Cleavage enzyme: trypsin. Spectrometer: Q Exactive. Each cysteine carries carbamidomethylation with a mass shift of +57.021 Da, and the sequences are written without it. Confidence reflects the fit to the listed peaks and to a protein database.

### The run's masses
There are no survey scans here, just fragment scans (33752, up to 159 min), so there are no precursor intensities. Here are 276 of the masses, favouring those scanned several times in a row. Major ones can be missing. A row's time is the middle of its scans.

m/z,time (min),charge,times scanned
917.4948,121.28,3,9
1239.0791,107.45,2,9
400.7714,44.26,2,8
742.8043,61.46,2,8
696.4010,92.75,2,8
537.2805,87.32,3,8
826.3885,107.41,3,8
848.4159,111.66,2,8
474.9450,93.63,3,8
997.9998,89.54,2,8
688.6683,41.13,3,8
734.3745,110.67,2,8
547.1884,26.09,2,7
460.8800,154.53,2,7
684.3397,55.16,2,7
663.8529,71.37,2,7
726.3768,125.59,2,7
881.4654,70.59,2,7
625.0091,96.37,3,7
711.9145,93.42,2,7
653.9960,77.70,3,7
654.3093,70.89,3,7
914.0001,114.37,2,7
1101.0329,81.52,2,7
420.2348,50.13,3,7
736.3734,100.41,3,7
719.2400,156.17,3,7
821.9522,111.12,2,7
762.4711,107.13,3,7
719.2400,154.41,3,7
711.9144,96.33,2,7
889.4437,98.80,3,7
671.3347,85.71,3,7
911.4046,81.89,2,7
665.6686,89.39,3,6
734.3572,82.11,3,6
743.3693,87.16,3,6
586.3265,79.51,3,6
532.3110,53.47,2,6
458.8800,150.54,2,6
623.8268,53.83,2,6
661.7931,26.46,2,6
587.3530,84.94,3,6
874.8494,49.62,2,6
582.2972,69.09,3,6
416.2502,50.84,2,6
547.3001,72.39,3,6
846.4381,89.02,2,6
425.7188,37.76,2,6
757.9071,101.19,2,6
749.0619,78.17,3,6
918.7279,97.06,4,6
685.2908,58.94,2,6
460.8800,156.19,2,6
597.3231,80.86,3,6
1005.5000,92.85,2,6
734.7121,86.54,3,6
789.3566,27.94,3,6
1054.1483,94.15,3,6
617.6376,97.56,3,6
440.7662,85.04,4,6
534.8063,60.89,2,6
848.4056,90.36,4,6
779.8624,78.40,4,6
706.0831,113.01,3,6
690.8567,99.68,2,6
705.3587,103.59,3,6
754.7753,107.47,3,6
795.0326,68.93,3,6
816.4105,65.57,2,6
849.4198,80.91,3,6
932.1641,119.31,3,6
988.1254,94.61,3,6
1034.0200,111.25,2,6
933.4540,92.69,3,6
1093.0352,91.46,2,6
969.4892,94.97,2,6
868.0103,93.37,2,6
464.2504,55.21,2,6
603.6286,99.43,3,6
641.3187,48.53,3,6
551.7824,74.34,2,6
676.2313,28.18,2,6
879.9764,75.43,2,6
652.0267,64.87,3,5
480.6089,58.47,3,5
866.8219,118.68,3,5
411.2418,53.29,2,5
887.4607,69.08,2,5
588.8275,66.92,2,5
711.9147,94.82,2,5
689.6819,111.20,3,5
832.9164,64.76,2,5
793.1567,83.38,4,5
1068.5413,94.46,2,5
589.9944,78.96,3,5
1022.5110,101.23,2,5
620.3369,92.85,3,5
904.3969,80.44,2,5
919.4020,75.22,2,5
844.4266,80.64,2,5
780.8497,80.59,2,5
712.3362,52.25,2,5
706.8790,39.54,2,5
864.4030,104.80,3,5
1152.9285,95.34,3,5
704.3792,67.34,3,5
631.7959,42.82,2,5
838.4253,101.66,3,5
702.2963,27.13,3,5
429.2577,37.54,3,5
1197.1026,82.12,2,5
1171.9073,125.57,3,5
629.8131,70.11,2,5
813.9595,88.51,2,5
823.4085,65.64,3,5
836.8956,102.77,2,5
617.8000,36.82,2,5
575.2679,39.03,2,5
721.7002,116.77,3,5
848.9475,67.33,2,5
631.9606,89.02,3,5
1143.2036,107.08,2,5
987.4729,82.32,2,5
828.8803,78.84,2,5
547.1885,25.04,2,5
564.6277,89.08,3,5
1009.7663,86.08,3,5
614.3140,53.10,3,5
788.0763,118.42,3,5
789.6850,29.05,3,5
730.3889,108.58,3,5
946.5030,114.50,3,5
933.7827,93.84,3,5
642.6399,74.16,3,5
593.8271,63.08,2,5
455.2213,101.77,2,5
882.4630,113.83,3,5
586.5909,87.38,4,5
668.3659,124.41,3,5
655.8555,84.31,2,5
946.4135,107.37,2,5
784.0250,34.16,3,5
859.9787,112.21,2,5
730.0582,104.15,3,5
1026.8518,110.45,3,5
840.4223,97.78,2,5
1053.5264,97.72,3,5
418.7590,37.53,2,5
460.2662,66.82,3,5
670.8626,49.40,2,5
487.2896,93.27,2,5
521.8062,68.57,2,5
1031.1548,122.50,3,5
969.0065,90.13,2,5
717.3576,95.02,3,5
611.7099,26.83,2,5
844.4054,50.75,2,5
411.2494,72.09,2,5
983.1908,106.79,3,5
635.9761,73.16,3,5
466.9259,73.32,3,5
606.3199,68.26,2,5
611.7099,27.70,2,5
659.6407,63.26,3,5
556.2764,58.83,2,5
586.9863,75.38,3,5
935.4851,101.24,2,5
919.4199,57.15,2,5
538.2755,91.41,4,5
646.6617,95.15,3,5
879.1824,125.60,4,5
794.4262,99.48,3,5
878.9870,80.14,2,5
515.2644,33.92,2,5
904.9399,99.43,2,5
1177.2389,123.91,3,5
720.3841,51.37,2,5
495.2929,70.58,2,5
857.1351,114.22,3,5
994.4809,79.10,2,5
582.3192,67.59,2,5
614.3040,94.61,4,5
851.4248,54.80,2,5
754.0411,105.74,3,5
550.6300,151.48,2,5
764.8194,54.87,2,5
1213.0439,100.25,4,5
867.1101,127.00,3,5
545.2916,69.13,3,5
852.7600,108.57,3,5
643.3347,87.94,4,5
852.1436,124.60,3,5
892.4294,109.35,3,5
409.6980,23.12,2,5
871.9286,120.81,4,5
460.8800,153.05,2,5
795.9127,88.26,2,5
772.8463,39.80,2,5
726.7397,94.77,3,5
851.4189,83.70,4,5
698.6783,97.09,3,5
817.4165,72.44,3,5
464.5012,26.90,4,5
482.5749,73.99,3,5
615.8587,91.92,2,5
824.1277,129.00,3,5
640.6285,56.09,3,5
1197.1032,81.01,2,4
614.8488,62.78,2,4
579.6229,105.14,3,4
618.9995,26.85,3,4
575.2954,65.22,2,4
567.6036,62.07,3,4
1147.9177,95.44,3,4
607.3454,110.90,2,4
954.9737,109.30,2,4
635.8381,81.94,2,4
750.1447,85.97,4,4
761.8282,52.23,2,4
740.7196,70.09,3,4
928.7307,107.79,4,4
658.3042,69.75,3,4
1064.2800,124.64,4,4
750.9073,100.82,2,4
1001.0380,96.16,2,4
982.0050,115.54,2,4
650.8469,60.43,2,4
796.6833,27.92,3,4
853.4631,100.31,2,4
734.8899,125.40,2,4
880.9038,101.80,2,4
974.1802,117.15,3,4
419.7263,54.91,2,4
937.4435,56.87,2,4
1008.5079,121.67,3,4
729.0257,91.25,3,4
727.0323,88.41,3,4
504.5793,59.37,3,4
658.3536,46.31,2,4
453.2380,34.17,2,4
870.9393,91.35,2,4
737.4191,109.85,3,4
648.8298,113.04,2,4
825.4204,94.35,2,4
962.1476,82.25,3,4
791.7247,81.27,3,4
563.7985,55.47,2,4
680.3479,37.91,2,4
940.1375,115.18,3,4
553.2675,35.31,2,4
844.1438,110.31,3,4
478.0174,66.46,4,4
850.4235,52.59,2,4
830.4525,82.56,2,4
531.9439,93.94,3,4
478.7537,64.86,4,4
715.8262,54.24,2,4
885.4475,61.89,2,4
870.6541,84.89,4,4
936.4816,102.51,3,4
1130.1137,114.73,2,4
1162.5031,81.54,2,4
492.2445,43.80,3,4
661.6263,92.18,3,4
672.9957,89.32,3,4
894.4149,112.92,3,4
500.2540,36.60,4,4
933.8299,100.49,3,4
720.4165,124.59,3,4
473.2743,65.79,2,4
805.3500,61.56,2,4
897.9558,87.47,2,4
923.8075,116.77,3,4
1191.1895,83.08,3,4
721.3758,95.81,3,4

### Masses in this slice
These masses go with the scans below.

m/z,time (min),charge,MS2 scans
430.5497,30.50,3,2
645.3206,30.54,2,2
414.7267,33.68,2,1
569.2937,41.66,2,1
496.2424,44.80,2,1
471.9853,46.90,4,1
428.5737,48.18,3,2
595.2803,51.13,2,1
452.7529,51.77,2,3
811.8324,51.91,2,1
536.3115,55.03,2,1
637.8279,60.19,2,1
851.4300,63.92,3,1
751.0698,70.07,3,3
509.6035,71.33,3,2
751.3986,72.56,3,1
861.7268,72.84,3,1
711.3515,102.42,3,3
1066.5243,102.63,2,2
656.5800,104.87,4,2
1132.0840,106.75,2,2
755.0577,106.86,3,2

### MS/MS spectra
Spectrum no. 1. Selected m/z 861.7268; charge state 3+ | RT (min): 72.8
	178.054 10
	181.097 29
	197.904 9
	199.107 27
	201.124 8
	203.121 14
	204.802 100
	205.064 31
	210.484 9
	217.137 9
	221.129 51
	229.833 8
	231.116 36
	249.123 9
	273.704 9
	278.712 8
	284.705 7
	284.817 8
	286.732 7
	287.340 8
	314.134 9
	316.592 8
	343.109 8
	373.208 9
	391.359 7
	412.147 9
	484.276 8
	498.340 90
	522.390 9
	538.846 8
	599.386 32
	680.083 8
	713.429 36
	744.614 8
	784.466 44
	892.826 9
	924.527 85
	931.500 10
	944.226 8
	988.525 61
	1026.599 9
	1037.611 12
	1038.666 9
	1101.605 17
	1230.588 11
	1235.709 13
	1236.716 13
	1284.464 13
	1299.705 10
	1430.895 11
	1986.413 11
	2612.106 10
What it could be:
1) TFDGSCNNLCDPTLGM[Oxidation]ANTPLIR	0.90
Explained peaks: 181.097 is int PT-H2O, 199.107 is int PT, 205.064 is int GM[Oxidation], 221.129 is a2, 249.123 is b2, 314.134 is int DPT, 498.340 is y4, 599.386 is y5, 713.429 is y6, 784.466 is y7, 924.527 is y9-CH4SO, 931.500 is y8, 988.525 is y9, 1037.611 is y10-CH4SO, 1101.605 is y10, 1235.709 is y12-CH4SO, 1236.716 is y12-CH4SO 13C, 1284.464 is b11, 1299.705 is y12

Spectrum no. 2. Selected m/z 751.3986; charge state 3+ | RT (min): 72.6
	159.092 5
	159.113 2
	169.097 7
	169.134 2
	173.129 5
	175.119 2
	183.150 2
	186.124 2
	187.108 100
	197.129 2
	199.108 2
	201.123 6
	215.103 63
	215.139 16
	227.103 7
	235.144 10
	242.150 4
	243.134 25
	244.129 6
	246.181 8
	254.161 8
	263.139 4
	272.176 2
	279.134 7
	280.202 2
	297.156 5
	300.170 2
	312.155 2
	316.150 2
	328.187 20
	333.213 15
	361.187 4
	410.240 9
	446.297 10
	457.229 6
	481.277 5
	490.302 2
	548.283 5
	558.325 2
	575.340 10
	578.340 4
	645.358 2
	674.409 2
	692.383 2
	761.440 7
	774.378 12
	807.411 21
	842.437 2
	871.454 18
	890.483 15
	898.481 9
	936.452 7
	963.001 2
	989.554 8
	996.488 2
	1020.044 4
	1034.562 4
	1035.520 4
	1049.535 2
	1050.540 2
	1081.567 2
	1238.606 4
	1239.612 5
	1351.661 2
What it could be:
1) N[Deamidated]VLEPRPVQNDVESVELSVK	0.98
Explained peaks: 169.134 is int PV-CO, 173.129 is int LS-CO, 187.108 is a2, 197.129 is int PV, 199.108 is int EP-CO, 201.123 is int LS, 215.103 is b2, 215.139 is y4-NH3++, 227.103 is int EP, 243.134 is int LE, 246.181 is y2, 254.161 is int PR, 316.150 is int VES, 328.187 is b3, 333.213 is y3, 446.297 is y4, 457.229 is b4, 575.340 is y5, 578.340 is int PRPVQ, 674.409 is y6, 692.383 is int PRPVQN, 761.440 is y7, 890.483 is y8, 898.481 is y16++, 963.001 is y17++, 989.554 is y9, 1034.562 is b9

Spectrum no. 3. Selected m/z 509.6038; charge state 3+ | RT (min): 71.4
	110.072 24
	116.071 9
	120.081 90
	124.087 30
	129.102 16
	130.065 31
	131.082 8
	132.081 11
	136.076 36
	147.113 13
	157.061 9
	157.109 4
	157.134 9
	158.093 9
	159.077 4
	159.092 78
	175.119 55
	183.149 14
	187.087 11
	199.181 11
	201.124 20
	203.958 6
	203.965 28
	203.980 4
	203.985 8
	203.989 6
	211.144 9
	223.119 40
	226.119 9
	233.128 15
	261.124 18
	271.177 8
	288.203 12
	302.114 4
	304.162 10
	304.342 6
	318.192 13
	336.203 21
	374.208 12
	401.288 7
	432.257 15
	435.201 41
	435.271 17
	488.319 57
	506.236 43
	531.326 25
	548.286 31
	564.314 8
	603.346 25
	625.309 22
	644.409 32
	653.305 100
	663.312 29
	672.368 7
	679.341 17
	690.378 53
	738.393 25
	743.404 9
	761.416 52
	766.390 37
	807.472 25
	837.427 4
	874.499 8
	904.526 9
What it could be:
1) RYDAFLASDSLIR	0.99
Explained peaks: 120.081 is imm. F, 131.082 is int AS-CO, 136.076 is imm. Y, 157.109 is y1-H2O, 158.093 is y1-NH3, 159.077 is int AS, 175.119 is y1, 201.124 is int SL, 271.177 is y2-NH3, 288.203 is y2, 401.288 is y3, 435.201 is b3, 488.319 is y4, 506.236 is b4, 603.346 is y5, 625.309 is a5, 653.305 is b5, 672.368 is y6-H2O, 690.378 is y6, 738.393 is a6, 743.404 is y7-H2O, 761.416 is y7, 766.390 is b6, 837.427 is b7, 874.499 is y8

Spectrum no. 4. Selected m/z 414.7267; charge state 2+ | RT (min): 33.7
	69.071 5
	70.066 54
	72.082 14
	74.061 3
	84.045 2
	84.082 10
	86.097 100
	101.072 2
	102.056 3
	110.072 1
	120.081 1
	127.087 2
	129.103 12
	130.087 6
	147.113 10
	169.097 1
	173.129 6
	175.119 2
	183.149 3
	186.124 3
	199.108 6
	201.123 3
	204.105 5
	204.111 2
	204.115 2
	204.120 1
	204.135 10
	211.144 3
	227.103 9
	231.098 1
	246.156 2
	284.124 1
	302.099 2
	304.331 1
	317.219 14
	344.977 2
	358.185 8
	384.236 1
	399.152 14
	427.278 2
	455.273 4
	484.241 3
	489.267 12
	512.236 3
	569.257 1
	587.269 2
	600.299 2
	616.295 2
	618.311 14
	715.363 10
What it could be:
1) IPEGDLGK	0.99
Explained peaks: 70.066 is imm. P, 84.045 is imm. E-H2O, 84.082 is imm. K-NH3, 86.097 is imm. L/I, 102.056 is imm. E, 129.103 is y1-H2O, 130.087 is y1-NH3, 147.113 is y1, 183.149 is a2, 186.124 is y2-H2O, 199.108 is int PE-CO, 204.135 is y2, 211.144 is b2, 227.103 is int PE, 284.124 is int PEG, 302.099 is int EGD, 317.219 is y3, 358.185 is y7++, 399.152 is int PEGD, 484.241 is a5, 489.267 is y5, 512.236 is b5, 569.257 is int PEGDLG, 600.299 is y6-H2O, 618.311 is y6, 715.363 is y7

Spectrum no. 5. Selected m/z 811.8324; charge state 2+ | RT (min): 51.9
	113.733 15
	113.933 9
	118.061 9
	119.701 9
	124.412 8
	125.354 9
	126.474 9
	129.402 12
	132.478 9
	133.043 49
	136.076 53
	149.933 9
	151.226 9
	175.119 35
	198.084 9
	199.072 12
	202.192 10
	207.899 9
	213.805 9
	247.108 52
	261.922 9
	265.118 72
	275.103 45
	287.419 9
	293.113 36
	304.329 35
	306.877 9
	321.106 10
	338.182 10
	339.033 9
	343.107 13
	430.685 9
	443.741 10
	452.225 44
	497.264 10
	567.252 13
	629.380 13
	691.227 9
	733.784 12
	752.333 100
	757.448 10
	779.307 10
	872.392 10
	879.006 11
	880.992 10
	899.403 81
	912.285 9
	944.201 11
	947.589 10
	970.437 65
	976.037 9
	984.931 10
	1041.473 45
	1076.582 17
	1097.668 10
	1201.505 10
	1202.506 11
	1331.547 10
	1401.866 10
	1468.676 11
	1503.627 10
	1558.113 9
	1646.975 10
What it could be:
1) EYECAAFGQDNYR	0.99
Explained peaks: 133.043 is imm. C(cam), 136.076 is imm. Y, 175.119 is y1, 265.118 is a2, 275.103 is b2-H2O, 293.113 is b2, 338.182 is y2, 452.225 is y3, 567.252 is y4, 752.333 is y6, 899.403 is y7, 970.437 is y8, 1041.473 is y9, 1201.505 is y10, 1202.506 is y10 13C

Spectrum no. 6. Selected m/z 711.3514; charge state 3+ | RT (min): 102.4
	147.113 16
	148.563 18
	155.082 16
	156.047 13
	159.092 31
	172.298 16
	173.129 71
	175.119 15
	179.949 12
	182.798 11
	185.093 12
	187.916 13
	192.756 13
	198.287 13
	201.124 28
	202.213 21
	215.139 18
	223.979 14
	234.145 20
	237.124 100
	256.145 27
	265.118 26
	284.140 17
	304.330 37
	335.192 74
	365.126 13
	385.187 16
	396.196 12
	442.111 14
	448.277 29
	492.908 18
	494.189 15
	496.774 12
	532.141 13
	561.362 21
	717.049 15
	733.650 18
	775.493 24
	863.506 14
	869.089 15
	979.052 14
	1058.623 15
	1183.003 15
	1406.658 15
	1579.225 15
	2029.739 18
What it could be:
1) TYCDFTTAGGPWTLLLTSK	0.90
Explained peaks: 147.113 is y1, 234.145 is y2, 237.124 is a2, 265.118 is b2, 335.192 is y3, 385.187 is int PWT, 448.277 is y4, 561.362 is y5, 775.493 is y7, 1058.623 is y9

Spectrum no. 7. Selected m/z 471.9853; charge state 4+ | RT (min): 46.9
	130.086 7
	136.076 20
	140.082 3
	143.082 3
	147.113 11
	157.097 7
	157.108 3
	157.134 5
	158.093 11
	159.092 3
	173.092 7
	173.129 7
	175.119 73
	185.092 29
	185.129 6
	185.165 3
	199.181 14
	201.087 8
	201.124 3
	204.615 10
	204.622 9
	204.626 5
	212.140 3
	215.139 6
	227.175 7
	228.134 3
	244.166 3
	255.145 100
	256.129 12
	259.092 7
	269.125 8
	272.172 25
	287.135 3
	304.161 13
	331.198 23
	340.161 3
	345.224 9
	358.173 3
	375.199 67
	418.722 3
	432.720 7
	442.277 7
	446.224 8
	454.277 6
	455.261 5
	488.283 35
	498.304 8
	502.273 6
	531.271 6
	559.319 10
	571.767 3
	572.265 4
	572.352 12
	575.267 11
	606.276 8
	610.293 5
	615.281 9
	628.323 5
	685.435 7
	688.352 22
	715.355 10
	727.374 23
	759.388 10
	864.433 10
What it could be:
1) RLIDNDHYDSPAIAER	0.99
Explained peaks: 136.076 is imm. Y, 157.108 is y1-H2O, 158.093 is y1-NH3, 175.119 is y1, 256.129 is int SPA, 287.135 is y2-NH3, 304.161 is y2, 358.173 is y3-NH3, 375.199 is y3, 432.720 is b7++, 488.283 is y4, 498.304 is b4, 559.319 is y5, 571.767 is b9++, 606.276 is b10-H2O++, 615.281 is b10++, 727.374 is b6, 864.433 is b7

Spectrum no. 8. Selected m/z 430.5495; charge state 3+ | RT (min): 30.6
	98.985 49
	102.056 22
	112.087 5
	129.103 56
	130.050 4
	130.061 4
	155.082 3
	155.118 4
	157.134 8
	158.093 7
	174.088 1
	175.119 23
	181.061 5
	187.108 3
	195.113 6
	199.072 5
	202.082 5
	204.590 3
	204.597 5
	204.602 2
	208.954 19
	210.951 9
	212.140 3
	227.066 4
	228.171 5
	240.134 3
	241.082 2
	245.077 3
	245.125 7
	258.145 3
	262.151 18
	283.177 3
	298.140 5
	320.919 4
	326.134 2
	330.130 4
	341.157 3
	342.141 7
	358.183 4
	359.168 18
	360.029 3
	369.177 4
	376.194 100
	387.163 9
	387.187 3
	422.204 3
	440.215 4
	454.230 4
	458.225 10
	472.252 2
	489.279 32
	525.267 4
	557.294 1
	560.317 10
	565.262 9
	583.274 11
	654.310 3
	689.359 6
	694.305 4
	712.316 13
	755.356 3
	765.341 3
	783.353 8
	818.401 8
What it could be:
1) EDVKEEAINSR	0.99
Explained peaks: 102.056 is a1, 112.087 is imm. R-NH3, 158.093 is y1-NH3, 174.088 is int NS-CO, 175.119 is y1, 202.082 is int NS, 227.066 is b2-H2O, 228.171 is int VK, 240.134 is int KE-H2O, 245.077 is b2, 245.125 is y2-NH3, 258.145 is int KE, 262.151 is y2, 326.134 is b3-H2O, 330.130 is int EEA, 358.183 is y3-H2O, 359.168 is y3-NH3, 369.177 is int KEE-H2O, 376.194 is y3, 387.187 is int KEE, 454.230 is b4-H2O, 458.225 is int KEEA, 472.252 is y4-NH3, 489.279 is y4, 560.317 is y5, 583.274 is b5-H2O, 689.359 is y6, 712.316 is b6-H2O, 783.353 is b7-H2O, 818.401 is y7

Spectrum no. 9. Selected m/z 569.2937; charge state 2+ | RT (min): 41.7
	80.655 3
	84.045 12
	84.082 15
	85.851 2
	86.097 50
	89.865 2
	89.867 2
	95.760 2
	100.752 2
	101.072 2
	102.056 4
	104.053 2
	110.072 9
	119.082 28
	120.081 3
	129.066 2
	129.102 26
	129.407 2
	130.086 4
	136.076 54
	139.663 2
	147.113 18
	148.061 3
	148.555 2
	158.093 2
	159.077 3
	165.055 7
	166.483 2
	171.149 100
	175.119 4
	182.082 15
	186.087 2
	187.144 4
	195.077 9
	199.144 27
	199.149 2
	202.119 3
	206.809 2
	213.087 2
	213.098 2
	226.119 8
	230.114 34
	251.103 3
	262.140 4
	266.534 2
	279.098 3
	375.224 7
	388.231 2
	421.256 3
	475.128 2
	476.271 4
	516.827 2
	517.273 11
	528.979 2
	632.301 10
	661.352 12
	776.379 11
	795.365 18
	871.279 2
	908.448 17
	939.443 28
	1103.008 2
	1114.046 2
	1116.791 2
What it could be:
1) VVYDANTIDK	0.99
Explained peaks: 84.082 is imm. K-NH3, 86.097 is imm. L/I, 129.102 is y1-H2O, 130.086 is y1-NH3, 136.076 is imm. Y, 147.113 is y1, 158.093 is int AN-CO, 171.149 is a2, 186.087 is int AN, 199.144 is b2, 251.103 is int YD-CO, 262.140 is y2, 279.098 is int YD, 375.224 is y3, 476.271 is y4, 661.352 is y6, 776.379 is y7, 939.443 is y8
Likely interfering peptide: TQLYDENVR, 2+, precursor 569.28. Ions: 175.119 is y1, 230.114 is b2, 388.231 is y3, 517.273 is y4, 632.301 is y5, 795.365 is y6, 908.448 is y7

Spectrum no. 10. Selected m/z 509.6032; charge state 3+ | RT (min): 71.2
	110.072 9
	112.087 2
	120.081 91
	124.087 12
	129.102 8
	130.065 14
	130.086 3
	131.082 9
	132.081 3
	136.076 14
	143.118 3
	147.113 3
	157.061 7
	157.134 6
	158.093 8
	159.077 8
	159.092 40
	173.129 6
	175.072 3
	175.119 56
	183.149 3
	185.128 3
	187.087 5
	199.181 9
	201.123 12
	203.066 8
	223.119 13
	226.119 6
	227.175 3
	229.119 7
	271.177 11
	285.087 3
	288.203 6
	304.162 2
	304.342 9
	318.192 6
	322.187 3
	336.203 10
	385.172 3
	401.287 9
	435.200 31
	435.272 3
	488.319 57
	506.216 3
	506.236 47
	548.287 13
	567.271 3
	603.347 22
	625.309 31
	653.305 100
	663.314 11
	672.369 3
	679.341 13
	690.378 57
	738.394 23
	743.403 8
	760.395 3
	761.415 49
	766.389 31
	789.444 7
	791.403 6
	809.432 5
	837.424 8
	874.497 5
Same precursor as scan 3 and at about the same time. The peaks in common include scan 3's y1, y2, y3, y4, y5, y6, y7 and y8.
What it could be:
1) RYDAFLASDSLIR	0.99
Explained peaks: 112.087 is imm. R-NH3, 120.081 is imm. F, 131.082 is int AS-CO, 136.076 is imm. Y, 157.134 is int LA-CO, 158.093 is y1-NH3, 159.077 is int AS, 173.129 is int SL-CO, 175.072 is int SD-CO, 175.119 is y1, 185.128 is int LA, 199.181 is int LI-CO, 201.123 is int SL, 203.066 is int SD, 227.175 is int LI, 271.177 is y2-NH3, 288.203 is y2, 401.287 is y3, 435.200 is b3, 488.319 is y4, 506.236 is b4, 603.347 is y5, 625.309 is a5, 653.305 is b5, 672.369 is y6-H2O, 690.378 is y6, 738.394 is a6, 743.403 is y7-H2O, 761.415 is y7, 766.389 is b6, 809.432 is a7, 837.424 is b7, 874.497 is y8

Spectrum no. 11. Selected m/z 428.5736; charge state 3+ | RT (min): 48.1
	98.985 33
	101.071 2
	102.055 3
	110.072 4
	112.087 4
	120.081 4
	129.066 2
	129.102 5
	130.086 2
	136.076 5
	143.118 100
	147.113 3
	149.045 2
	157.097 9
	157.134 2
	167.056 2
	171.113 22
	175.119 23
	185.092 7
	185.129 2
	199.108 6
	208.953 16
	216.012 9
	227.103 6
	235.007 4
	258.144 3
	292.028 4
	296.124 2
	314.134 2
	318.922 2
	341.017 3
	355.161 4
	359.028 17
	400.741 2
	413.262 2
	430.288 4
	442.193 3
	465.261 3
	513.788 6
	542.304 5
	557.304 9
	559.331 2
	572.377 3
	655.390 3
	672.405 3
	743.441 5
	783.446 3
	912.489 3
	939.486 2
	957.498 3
What it could be:
1) GISPEQLEVRR	0.99
Explained peaks: 101.071 is imm. Q, 102.055 is imm. E, 112.087 is imm. R-NH3, 143.118 is a2, 157.097 is int SP-CO, 171.113 is b2, 175.119 is y1, 185.092 is int SP, 199.108 is int PE-CO, 227.103 is int PE, 258.144 is b3, 296.124 is int SPE-H2O, 314.134 is int SPE, 355.161 is int PEQ, 400.741 is y6++, 413.262 is y3-NH3, 430.288 is y3, 442.193 is int SPEQ, 465.261 is y7++, 513.788 is y8++, 542.304 is y4-NH3, 557.304 is y9++, 559.331 is y4, 655.390 is y5-NH3, 783.446 is y6-NH3, 912.489 is y7-NH3

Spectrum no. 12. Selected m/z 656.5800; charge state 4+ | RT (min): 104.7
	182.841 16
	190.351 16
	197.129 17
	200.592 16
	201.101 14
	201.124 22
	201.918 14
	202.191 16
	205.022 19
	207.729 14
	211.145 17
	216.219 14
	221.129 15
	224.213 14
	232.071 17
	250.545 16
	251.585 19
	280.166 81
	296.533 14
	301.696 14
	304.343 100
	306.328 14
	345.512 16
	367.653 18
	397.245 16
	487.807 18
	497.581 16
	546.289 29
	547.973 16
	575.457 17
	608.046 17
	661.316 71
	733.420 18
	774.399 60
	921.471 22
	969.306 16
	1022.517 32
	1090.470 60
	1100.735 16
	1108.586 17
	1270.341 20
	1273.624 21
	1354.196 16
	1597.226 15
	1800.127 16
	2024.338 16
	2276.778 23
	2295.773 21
What it could be:
1) NHFREDGYAPVTVITFLDELER isolated at M+2	0.85
Explained peaks: 397.245 is int PVTV, 546.289 is y4, 661.316 is y5, 774.399 is y6, 921.471 is y7, 1022.517 is y8, 1090.470 is b9

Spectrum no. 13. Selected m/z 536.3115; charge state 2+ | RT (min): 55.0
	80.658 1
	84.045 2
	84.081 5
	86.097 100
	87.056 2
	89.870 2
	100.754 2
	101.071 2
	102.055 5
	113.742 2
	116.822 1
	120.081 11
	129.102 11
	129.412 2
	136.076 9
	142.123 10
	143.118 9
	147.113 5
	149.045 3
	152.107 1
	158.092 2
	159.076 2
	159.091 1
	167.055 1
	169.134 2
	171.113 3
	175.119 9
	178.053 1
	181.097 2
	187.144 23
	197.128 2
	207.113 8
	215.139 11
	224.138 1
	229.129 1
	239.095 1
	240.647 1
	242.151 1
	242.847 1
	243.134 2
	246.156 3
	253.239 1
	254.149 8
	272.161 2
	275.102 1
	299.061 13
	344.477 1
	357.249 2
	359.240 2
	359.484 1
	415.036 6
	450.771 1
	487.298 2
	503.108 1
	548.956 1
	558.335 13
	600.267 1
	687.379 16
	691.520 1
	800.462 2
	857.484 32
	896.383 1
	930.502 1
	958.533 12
What it could be:
1) ITGLEAQLAR	0.99
Explained peaks: 84.045 is imm. E-H2O, 86.097 is imm. L/I, 101.071 is imm. Q, 102.055 is imm. E, 143.118 is int GL-CO, 158.092 is y1-NH3, 159.076 is int TG, 171.113 is int GL, 175.119 is y1, 187.144 is a2, 197.128 is b2-H2O, 215.139 is b2, 229.129 is y2-NH3, 242.151 is int QL, 243.134 is int LE, 246.156 is y2, 254.149 is b3-H2O, 272.161 is b3, 359.240 is y3, 487.298 is y4, 558.335 is y5, 687.379 is y6, 800.462 is y7, 857.484 is y8, 958.533 is y9

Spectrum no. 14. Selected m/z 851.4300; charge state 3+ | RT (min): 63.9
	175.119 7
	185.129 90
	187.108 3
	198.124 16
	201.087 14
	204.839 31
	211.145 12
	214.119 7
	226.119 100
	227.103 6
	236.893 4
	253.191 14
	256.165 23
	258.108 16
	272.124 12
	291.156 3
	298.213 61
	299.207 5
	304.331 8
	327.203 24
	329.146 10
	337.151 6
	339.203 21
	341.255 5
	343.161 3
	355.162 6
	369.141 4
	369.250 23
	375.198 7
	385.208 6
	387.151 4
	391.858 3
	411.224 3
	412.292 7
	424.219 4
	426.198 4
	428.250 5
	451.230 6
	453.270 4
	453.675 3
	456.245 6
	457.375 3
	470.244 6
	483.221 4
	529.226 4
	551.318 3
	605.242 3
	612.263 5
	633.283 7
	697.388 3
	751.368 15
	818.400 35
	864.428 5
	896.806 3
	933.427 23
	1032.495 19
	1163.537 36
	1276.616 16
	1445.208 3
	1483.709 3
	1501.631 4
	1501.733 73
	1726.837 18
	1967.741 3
What it could be:
1) ALLAAEGAEPQPQIMVDGKEEAER	0.99
Explained peaks: 175.119 is y1, 185.129 is b2, 198.124 is int PQ-CO, 201.087 is int AE, 226.119 is int PQ, 227.103 is int EP, 256.165 is int LAA, 258.108 is int AEG, 272.124 is int AAE, 298.213 is b3, 329.146 is int AAEG, 337.151 is int EPQ-H2O, 339.203 is int PQI, 341.255 is a4, 355.162 is int EPQ, 369.250 is b4, 375.198 is y3, 385.208 is int LAAE, 387.151 is int EGAE, 426.198 is int AEPQ, 451.230 is int PQPQ, 470.244 is int PQIM, 551.318 is b6-H2O, 633.283 is y5, 697.388 is b8, 751.368 is y13++, 818.400 is y7, 933.427 is y8, 1032.495 is y9, 1163.537 is y10, 1276.616 is y11, 1483.709 is y13-H2O, 1501.733 is y13, 1726.837 is y15

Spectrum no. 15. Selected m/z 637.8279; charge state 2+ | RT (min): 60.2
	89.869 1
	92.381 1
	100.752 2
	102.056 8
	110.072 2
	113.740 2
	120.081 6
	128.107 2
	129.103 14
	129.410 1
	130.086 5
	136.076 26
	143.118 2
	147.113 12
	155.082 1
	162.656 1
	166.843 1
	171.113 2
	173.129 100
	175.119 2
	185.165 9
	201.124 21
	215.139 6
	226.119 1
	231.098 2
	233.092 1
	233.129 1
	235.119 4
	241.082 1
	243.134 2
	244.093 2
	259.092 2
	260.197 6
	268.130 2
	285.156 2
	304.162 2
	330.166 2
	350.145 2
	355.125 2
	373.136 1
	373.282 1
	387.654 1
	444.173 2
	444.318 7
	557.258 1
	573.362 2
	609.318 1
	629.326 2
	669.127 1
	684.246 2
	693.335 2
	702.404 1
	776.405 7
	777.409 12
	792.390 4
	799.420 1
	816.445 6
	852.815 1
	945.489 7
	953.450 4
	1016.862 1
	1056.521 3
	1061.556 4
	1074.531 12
What it could be:
1) SLEENEEALLK	0.99
Explained peaks: 102.056 is imm. E, 129.103 is y1-H2O, 130.086 is y1-NH3, 147.113 is y1, 173.129 is a2, 201.124 is b2, 215.139 is int LE-CO, 231.098 is int EE-CO, 241.082 is int EE-H2O, 243.134 is int LE, 244.093 is int EN, 259.092 is int EE, 260.197 is y2, 330.166 is b3, 355.125 is int EEN-H2O, 373.136 is int EEN, 373.282 is y3, 444.173 is int NEEA, 444.318 is y4, 573.362 is y5, 702.404 is y6, 799.420 is y7-NH3, 816.445 is y7, 945.489 is y8, 1056.521 is y9-H2O, 1074.531 is y9

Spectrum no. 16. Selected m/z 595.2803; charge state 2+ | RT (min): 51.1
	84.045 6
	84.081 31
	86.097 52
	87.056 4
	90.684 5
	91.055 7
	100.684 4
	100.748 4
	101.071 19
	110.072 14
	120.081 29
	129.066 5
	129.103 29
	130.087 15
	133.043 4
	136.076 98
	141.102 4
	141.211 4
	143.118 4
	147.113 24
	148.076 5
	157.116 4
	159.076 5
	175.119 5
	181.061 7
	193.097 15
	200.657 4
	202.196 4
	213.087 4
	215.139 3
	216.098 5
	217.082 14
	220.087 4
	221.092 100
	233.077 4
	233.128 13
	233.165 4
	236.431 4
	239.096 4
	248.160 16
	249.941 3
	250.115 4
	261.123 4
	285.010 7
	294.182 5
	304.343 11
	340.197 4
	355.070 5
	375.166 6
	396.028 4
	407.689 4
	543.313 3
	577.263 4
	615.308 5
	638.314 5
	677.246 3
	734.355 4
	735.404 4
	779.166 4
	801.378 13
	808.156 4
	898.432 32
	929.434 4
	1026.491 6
What it could be:
1) YGAPYNTEFK	0.99
Explained peaks: 84.045 is imm. E-H2O, 84.081 is imm. K-NH3, 87.056 is imm. N, 101.071 is int GA-CO, 120.081 is imm. F, 129.066 is int GA, 129.103 is y1-H2O, 130.087 is y1-NH3, 136.076 is imm. Y, 147.113 is y1, 193.097 is a2, 216.098 is int NT, 221.092 is b2, 233.128 is int PY-CO, 261.123 is int PY, 294.182 is y2, 375.166 is int PYN, 638.314 is y5, 801.378 is y6, 898.432 is y7, 1026.491 is y9

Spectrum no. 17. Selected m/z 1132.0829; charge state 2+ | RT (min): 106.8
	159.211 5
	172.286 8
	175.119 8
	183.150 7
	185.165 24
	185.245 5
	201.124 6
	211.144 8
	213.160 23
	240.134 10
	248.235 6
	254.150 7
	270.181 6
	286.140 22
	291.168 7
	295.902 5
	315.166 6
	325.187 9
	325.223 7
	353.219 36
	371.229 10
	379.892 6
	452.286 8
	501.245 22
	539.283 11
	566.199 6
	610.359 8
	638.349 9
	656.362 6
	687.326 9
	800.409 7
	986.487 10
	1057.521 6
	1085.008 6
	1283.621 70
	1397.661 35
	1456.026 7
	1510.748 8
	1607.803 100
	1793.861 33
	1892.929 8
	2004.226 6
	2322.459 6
What it could be:
1) VLGTVGEPINPEAWLWYYR	0.99
Explained peaks: 175.119 is y1, 183.150 is int PI-CO, 185.165 is a2, 201.124 is int TV, 211.144 is int PI, 213.160 is b2, 270.181 is b3, 286.140 is int VGE, 315.166 is int GTVG, 325.187 is int PIN, 353.219 is b4-H2O, 371.229 is b4, 452.286 is b5-H2O, 501.245 is y3, 638.349 is b7-H2O, 656.362 is b7, 687.326 is y4, 800.409 is y5, 986.487 is y6, 1057.521 is y7, 1283.621 is y9, 1397.661 is y10, 1510.748 is y11, 1607.803 is y12, 1793.861 is y14, 1892.929 is y15

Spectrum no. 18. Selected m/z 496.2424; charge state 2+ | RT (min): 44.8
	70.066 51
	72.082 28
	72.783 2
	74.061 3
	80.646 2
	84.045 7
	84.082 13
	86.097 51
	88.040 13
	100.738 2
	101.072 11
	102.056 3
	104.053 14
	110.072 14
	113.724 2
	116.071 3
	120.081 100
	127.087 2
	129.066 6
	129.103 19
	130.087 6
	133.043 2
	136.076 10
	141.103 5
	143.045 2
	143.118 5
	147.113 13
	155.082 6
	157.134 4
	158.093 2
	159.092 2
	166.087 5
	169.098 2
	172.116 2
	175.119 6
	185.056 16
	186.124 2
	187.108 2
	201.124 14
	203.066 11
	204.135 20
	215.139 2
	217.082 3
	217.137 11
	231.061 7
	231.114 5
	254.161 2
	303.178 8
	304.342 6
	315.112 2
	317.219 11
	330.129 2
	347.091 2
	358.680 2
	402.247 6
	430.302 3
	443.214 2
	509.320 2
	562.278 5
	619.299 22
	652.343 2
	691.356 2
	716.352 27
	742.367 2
What it could be:
1) GAFPGCVGAR	0.95
Explained peaks: 70.066 is imm. P, 72.082 is imm. V, 101.072 is a2, 120.081 is imm. F, 127.087 is int PG-CO, 129.066 is b2, 133.043 is imm. C(cam), 155.082 is int PG, 158.093 is y1-NH3, 175.119 is y1, 303.178 is y3, 315.112 is int PGC, 358.680 is y7++, 402.247 is y4, 562.278 is y5, 619.299 is y6, 716.352 is y7

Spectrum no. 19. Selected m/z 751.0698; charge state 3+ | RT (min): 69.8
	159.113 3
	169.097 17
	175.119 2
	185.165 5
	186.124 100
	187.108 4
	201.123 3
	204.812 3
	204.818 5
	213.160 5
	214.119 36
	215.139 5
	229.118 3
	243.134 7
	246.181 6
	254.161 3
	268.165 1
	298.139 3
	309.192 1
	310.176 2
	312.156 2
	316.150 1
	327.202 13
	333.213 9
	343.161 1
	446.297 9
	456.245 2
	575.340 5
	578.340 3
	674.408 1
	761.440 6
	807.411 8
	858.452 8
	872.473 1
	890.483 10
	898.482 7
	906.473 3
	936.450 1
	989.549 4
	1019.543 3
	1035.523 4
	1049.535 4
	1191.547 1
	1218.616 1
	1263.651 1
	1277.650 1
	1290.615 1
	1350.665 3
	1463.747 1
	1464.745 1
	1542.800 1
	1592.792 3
Compared with scan 2, the neutral mass is about 0.99 Da lighter. Recurring here: that scan's y3, y4, y5, y6, y7, y8, y9 and y16++. Shifted by that mass: that scan's b2 to 214.119, b3 to 327.202, b4 to 456.245.
What it could be:
1) NVLEPRPVQNDVESVELSVK	0.99
Explained peaks: 159.113 is int SV-CO, 169.097 is int SV-H2O, 185.165 is int VL-CO, 186.124 is a2, 187.108 is int SV, 201.123 is int LS, 213.160 is int VL, 214.119 is b2, 215.139 is y4-NH3++, 229.118 is int VE, 243.134 is int LE, 246.181 is y2, 254.161 is int PR, 298.139 is int VES-H2O, 309.192 is b3-H2O, 310.176 is b3-NH3, 316.150 is int VES, 327.202 is b3, 333.213 is y3, 446.297 is y4, 456.245 is b4, 575.340 is y5, 578.340 is int PRPVQ, 674.408 is y6, 761.440 is y7, 872.473 is y8-H2O, 890.483 is y8, 898.482 is y16++, 989.549 is y9, 1019.543 is y18++, 1218.616 is y11, 1542.800 is y14

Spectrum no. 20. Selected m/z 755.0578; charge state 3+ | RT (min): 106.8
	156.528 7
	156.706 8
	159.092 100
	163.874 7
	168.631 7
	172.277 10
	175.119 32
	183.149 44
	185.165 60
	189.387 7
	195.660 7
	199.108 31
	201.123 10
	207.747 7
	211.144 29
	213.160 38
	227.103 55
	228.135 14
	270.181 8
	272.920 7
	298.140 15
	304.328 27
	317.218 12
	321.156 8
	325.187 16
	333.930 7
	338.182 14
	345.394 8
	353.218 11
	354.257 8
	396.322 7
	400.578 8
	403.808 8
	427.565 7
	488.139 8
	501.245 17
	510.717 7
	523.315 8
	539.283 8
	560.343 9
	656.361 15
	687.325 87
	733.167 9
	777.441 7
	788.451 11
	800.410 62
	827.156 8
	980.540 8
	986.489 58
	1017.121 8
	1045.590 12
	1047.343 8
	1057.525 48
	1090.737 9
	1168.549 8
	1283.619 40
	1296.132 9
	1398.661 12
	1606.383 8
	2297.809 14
The same neutral mass as scan 17, at another charge and at about the same time. Recurring here: that scan's b7, y1, y3, y4, y5, y6, y7 and y9.
What it could be:
1) VLGTVGEPINPEAWLWYYR	0.99
Explained peaks: 159.092 is imm. W, 175.119 is y1, 183.149 is int PI-CO, 185.165 is a2, 199.108 is int EP-CO, 201.123 is int TV, 211.144 is int PI, 213.160 is b2, 227.103 is int EP, 228.135 is int IN, 270.181 is b3, 298.140 is int PEA, 321.156 is y2-NH3, 325.187 is int PIN, 338.182 is y2, 353.218 is b4-H2O, 501.245 is y3, 656.361 is b7, 687.325 is y4, 800.410 is y5, 980.540 is b10, 986.489 is y6, 1057.525 is y7, 1168.549 is y8-H2O, 1283.619 is y9
Likely interfering peptide: LVSQLPPAVQALTGVDLSGVLGK, 3+, precursor 754.78. Ions: 317.218 is y3, 560.343 is y6, 788.451 is y8, 1045.590 is y11

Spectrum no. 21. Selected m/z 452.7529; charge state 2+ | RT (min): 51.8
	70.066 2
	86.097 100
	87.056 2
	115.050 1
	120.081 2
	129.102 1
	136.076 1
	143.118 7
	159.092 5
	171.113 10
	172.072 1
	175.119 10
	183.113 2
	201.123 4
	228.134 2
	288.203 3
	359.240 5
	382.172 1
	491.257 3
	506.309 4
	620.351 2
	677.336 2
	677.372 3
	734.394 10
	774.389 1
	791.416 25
What it could be:
1) LGGGNFAIR	0.99
Explained peaks: 86.097 is imm. L/I, 87.056 is imm. N, 115.050 is int GG, 120.081 is imm. F, 143.118 is a2, 171.113 is b2, 172.072 is int GN, 175.119 is y1, 228.134 is b3, 288.203 is y2, 359.240 is y3, 382.172 is b5-NH3, 506.309 is y4, 620.351 is y5, 677.372 is y6, 734.394 is y7, 774.389 is y8-NH3, 791.416 is y8

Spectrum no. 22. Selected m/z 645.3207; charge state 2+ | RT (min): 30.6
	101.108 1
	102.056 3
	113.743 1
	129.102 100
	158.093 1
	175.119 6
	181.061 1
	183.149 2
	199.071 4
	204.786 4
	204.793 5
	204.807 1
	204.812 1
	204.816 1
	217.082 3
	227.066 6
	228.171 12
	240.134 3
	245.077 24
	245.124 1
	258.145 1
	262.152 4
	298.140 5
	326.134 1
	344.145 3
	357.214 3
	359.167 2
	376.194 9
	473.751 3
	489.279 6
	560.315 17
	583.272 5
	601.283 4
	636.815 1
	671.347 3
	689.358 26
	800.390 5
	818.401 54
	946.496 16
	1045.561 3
Same neutral mass as scan 8, at another charge and at about the same time. Shared peaks include that scan's b2, y1, y2, y3, y4, y5, y6 and y7.
What it could be:
1) EDVKEEAINSR	0.99
Explained peaks: 101.108 is imm. K, 102.056 is a1, 158.093 is y1-NH3, 175.119 is y1, 217.082 is a2, 227.066 is b2-H2O, 228.171 is int VK, 240.134 is int KE-H2O, 245.077 is b2, 245.124 is y2-NH3, 258.145 is int KE, 262.152 is y2, 326.134 is b3-H2O, 344.145 is b3, 357.214 is int VKE, 359.167 is y3-NH3, 376.194 is y3, 473.751 is y8++, 489.279 is y4, 560.315 is y5, 583.272 is b5-H2O, 601.283 is b5, 671.347 is y6-H2O, 689.358 is y6, 800.390 is y7-H2O, 818.401 is y7, 946.496 is y8, 1045.561 is y9

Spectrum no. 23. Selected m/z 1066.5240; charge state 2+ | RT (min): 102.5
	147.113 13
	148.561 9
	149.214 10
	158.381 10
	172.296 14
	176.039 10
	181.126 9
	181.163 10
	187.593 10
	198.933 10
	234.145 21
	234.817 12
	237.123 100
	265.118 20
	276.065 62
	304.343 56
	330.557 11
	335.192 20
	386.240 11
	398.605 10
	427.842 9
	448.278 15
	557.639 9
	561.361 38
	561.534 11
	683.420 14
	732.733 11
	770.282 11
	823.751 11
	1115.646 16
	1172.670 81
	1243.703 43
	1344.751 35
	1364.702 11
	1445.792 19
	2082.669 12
The same neutral mass as scan 6, in a different charge state and at about the same time. Recurring here: scan 6's b2, y1, y2, y3, y4 and y5.
What it could be:
1) TYCDFTTAGGPWTLLLTSK	0.99
Explained peaks: 147.113 is y1, 234.145 is y2, 237.123 is a2, 265.118 is b2, 276.065 is int CD, 335.192 is y3, 448.278 is y4, 561.361 is y5, 770.282 is b6-H2O, 1115.646 is y10, 1172.670 is y11, 1243.703 is y12, 1344.751 is y13, 1445.792 is y14

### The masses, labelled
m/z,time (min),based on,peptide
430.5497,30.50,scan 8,EDVKEEAINSR
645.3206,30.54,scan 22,EDVKEEAINSR
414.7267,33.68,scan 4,IPEGDLGK
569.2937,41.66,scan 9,VVYDANTIDK
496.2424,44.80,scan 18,GAFPGCVGAR
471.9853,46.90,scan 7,RLIDNDHYDSPAIAER
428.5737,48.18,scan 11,GISPEQLEVRR
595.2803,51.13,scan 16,YGAPYNTEFK
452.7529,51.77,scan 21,LGGGNFAIR
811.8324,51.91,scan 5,EYECAAFGQDNYR
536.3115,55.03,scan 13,ITGLEAQLAR
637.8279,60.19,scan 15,SLEENEEALLK
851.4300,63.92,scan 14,ALLAAEGAEPQPQIMVDGKEEAER
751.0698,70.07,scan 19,NVLEPRPVQNDVESVELSVK
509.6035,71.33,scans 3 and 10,RYDAFLASDSLIR
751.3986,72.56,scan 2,N[Deamidated]VLEPRPVQNDVESVELSVK
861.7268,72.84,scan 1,TFDGSCNNLCDPTLGM[Oxidation]ANTPLIR
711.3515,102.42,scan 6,TYCDFTTAGGPWTLLLTSK
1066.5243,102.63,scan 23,TYCDFTTAGGPWTLLLTSK
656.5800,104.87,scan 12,NHFREDGYAPVTVITFLDELER isolated at M+2
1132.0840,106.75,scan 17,VLGTVGEPINPEAWLWYYR
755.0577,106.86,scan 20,VLGTVGEPINPEAWLWYYR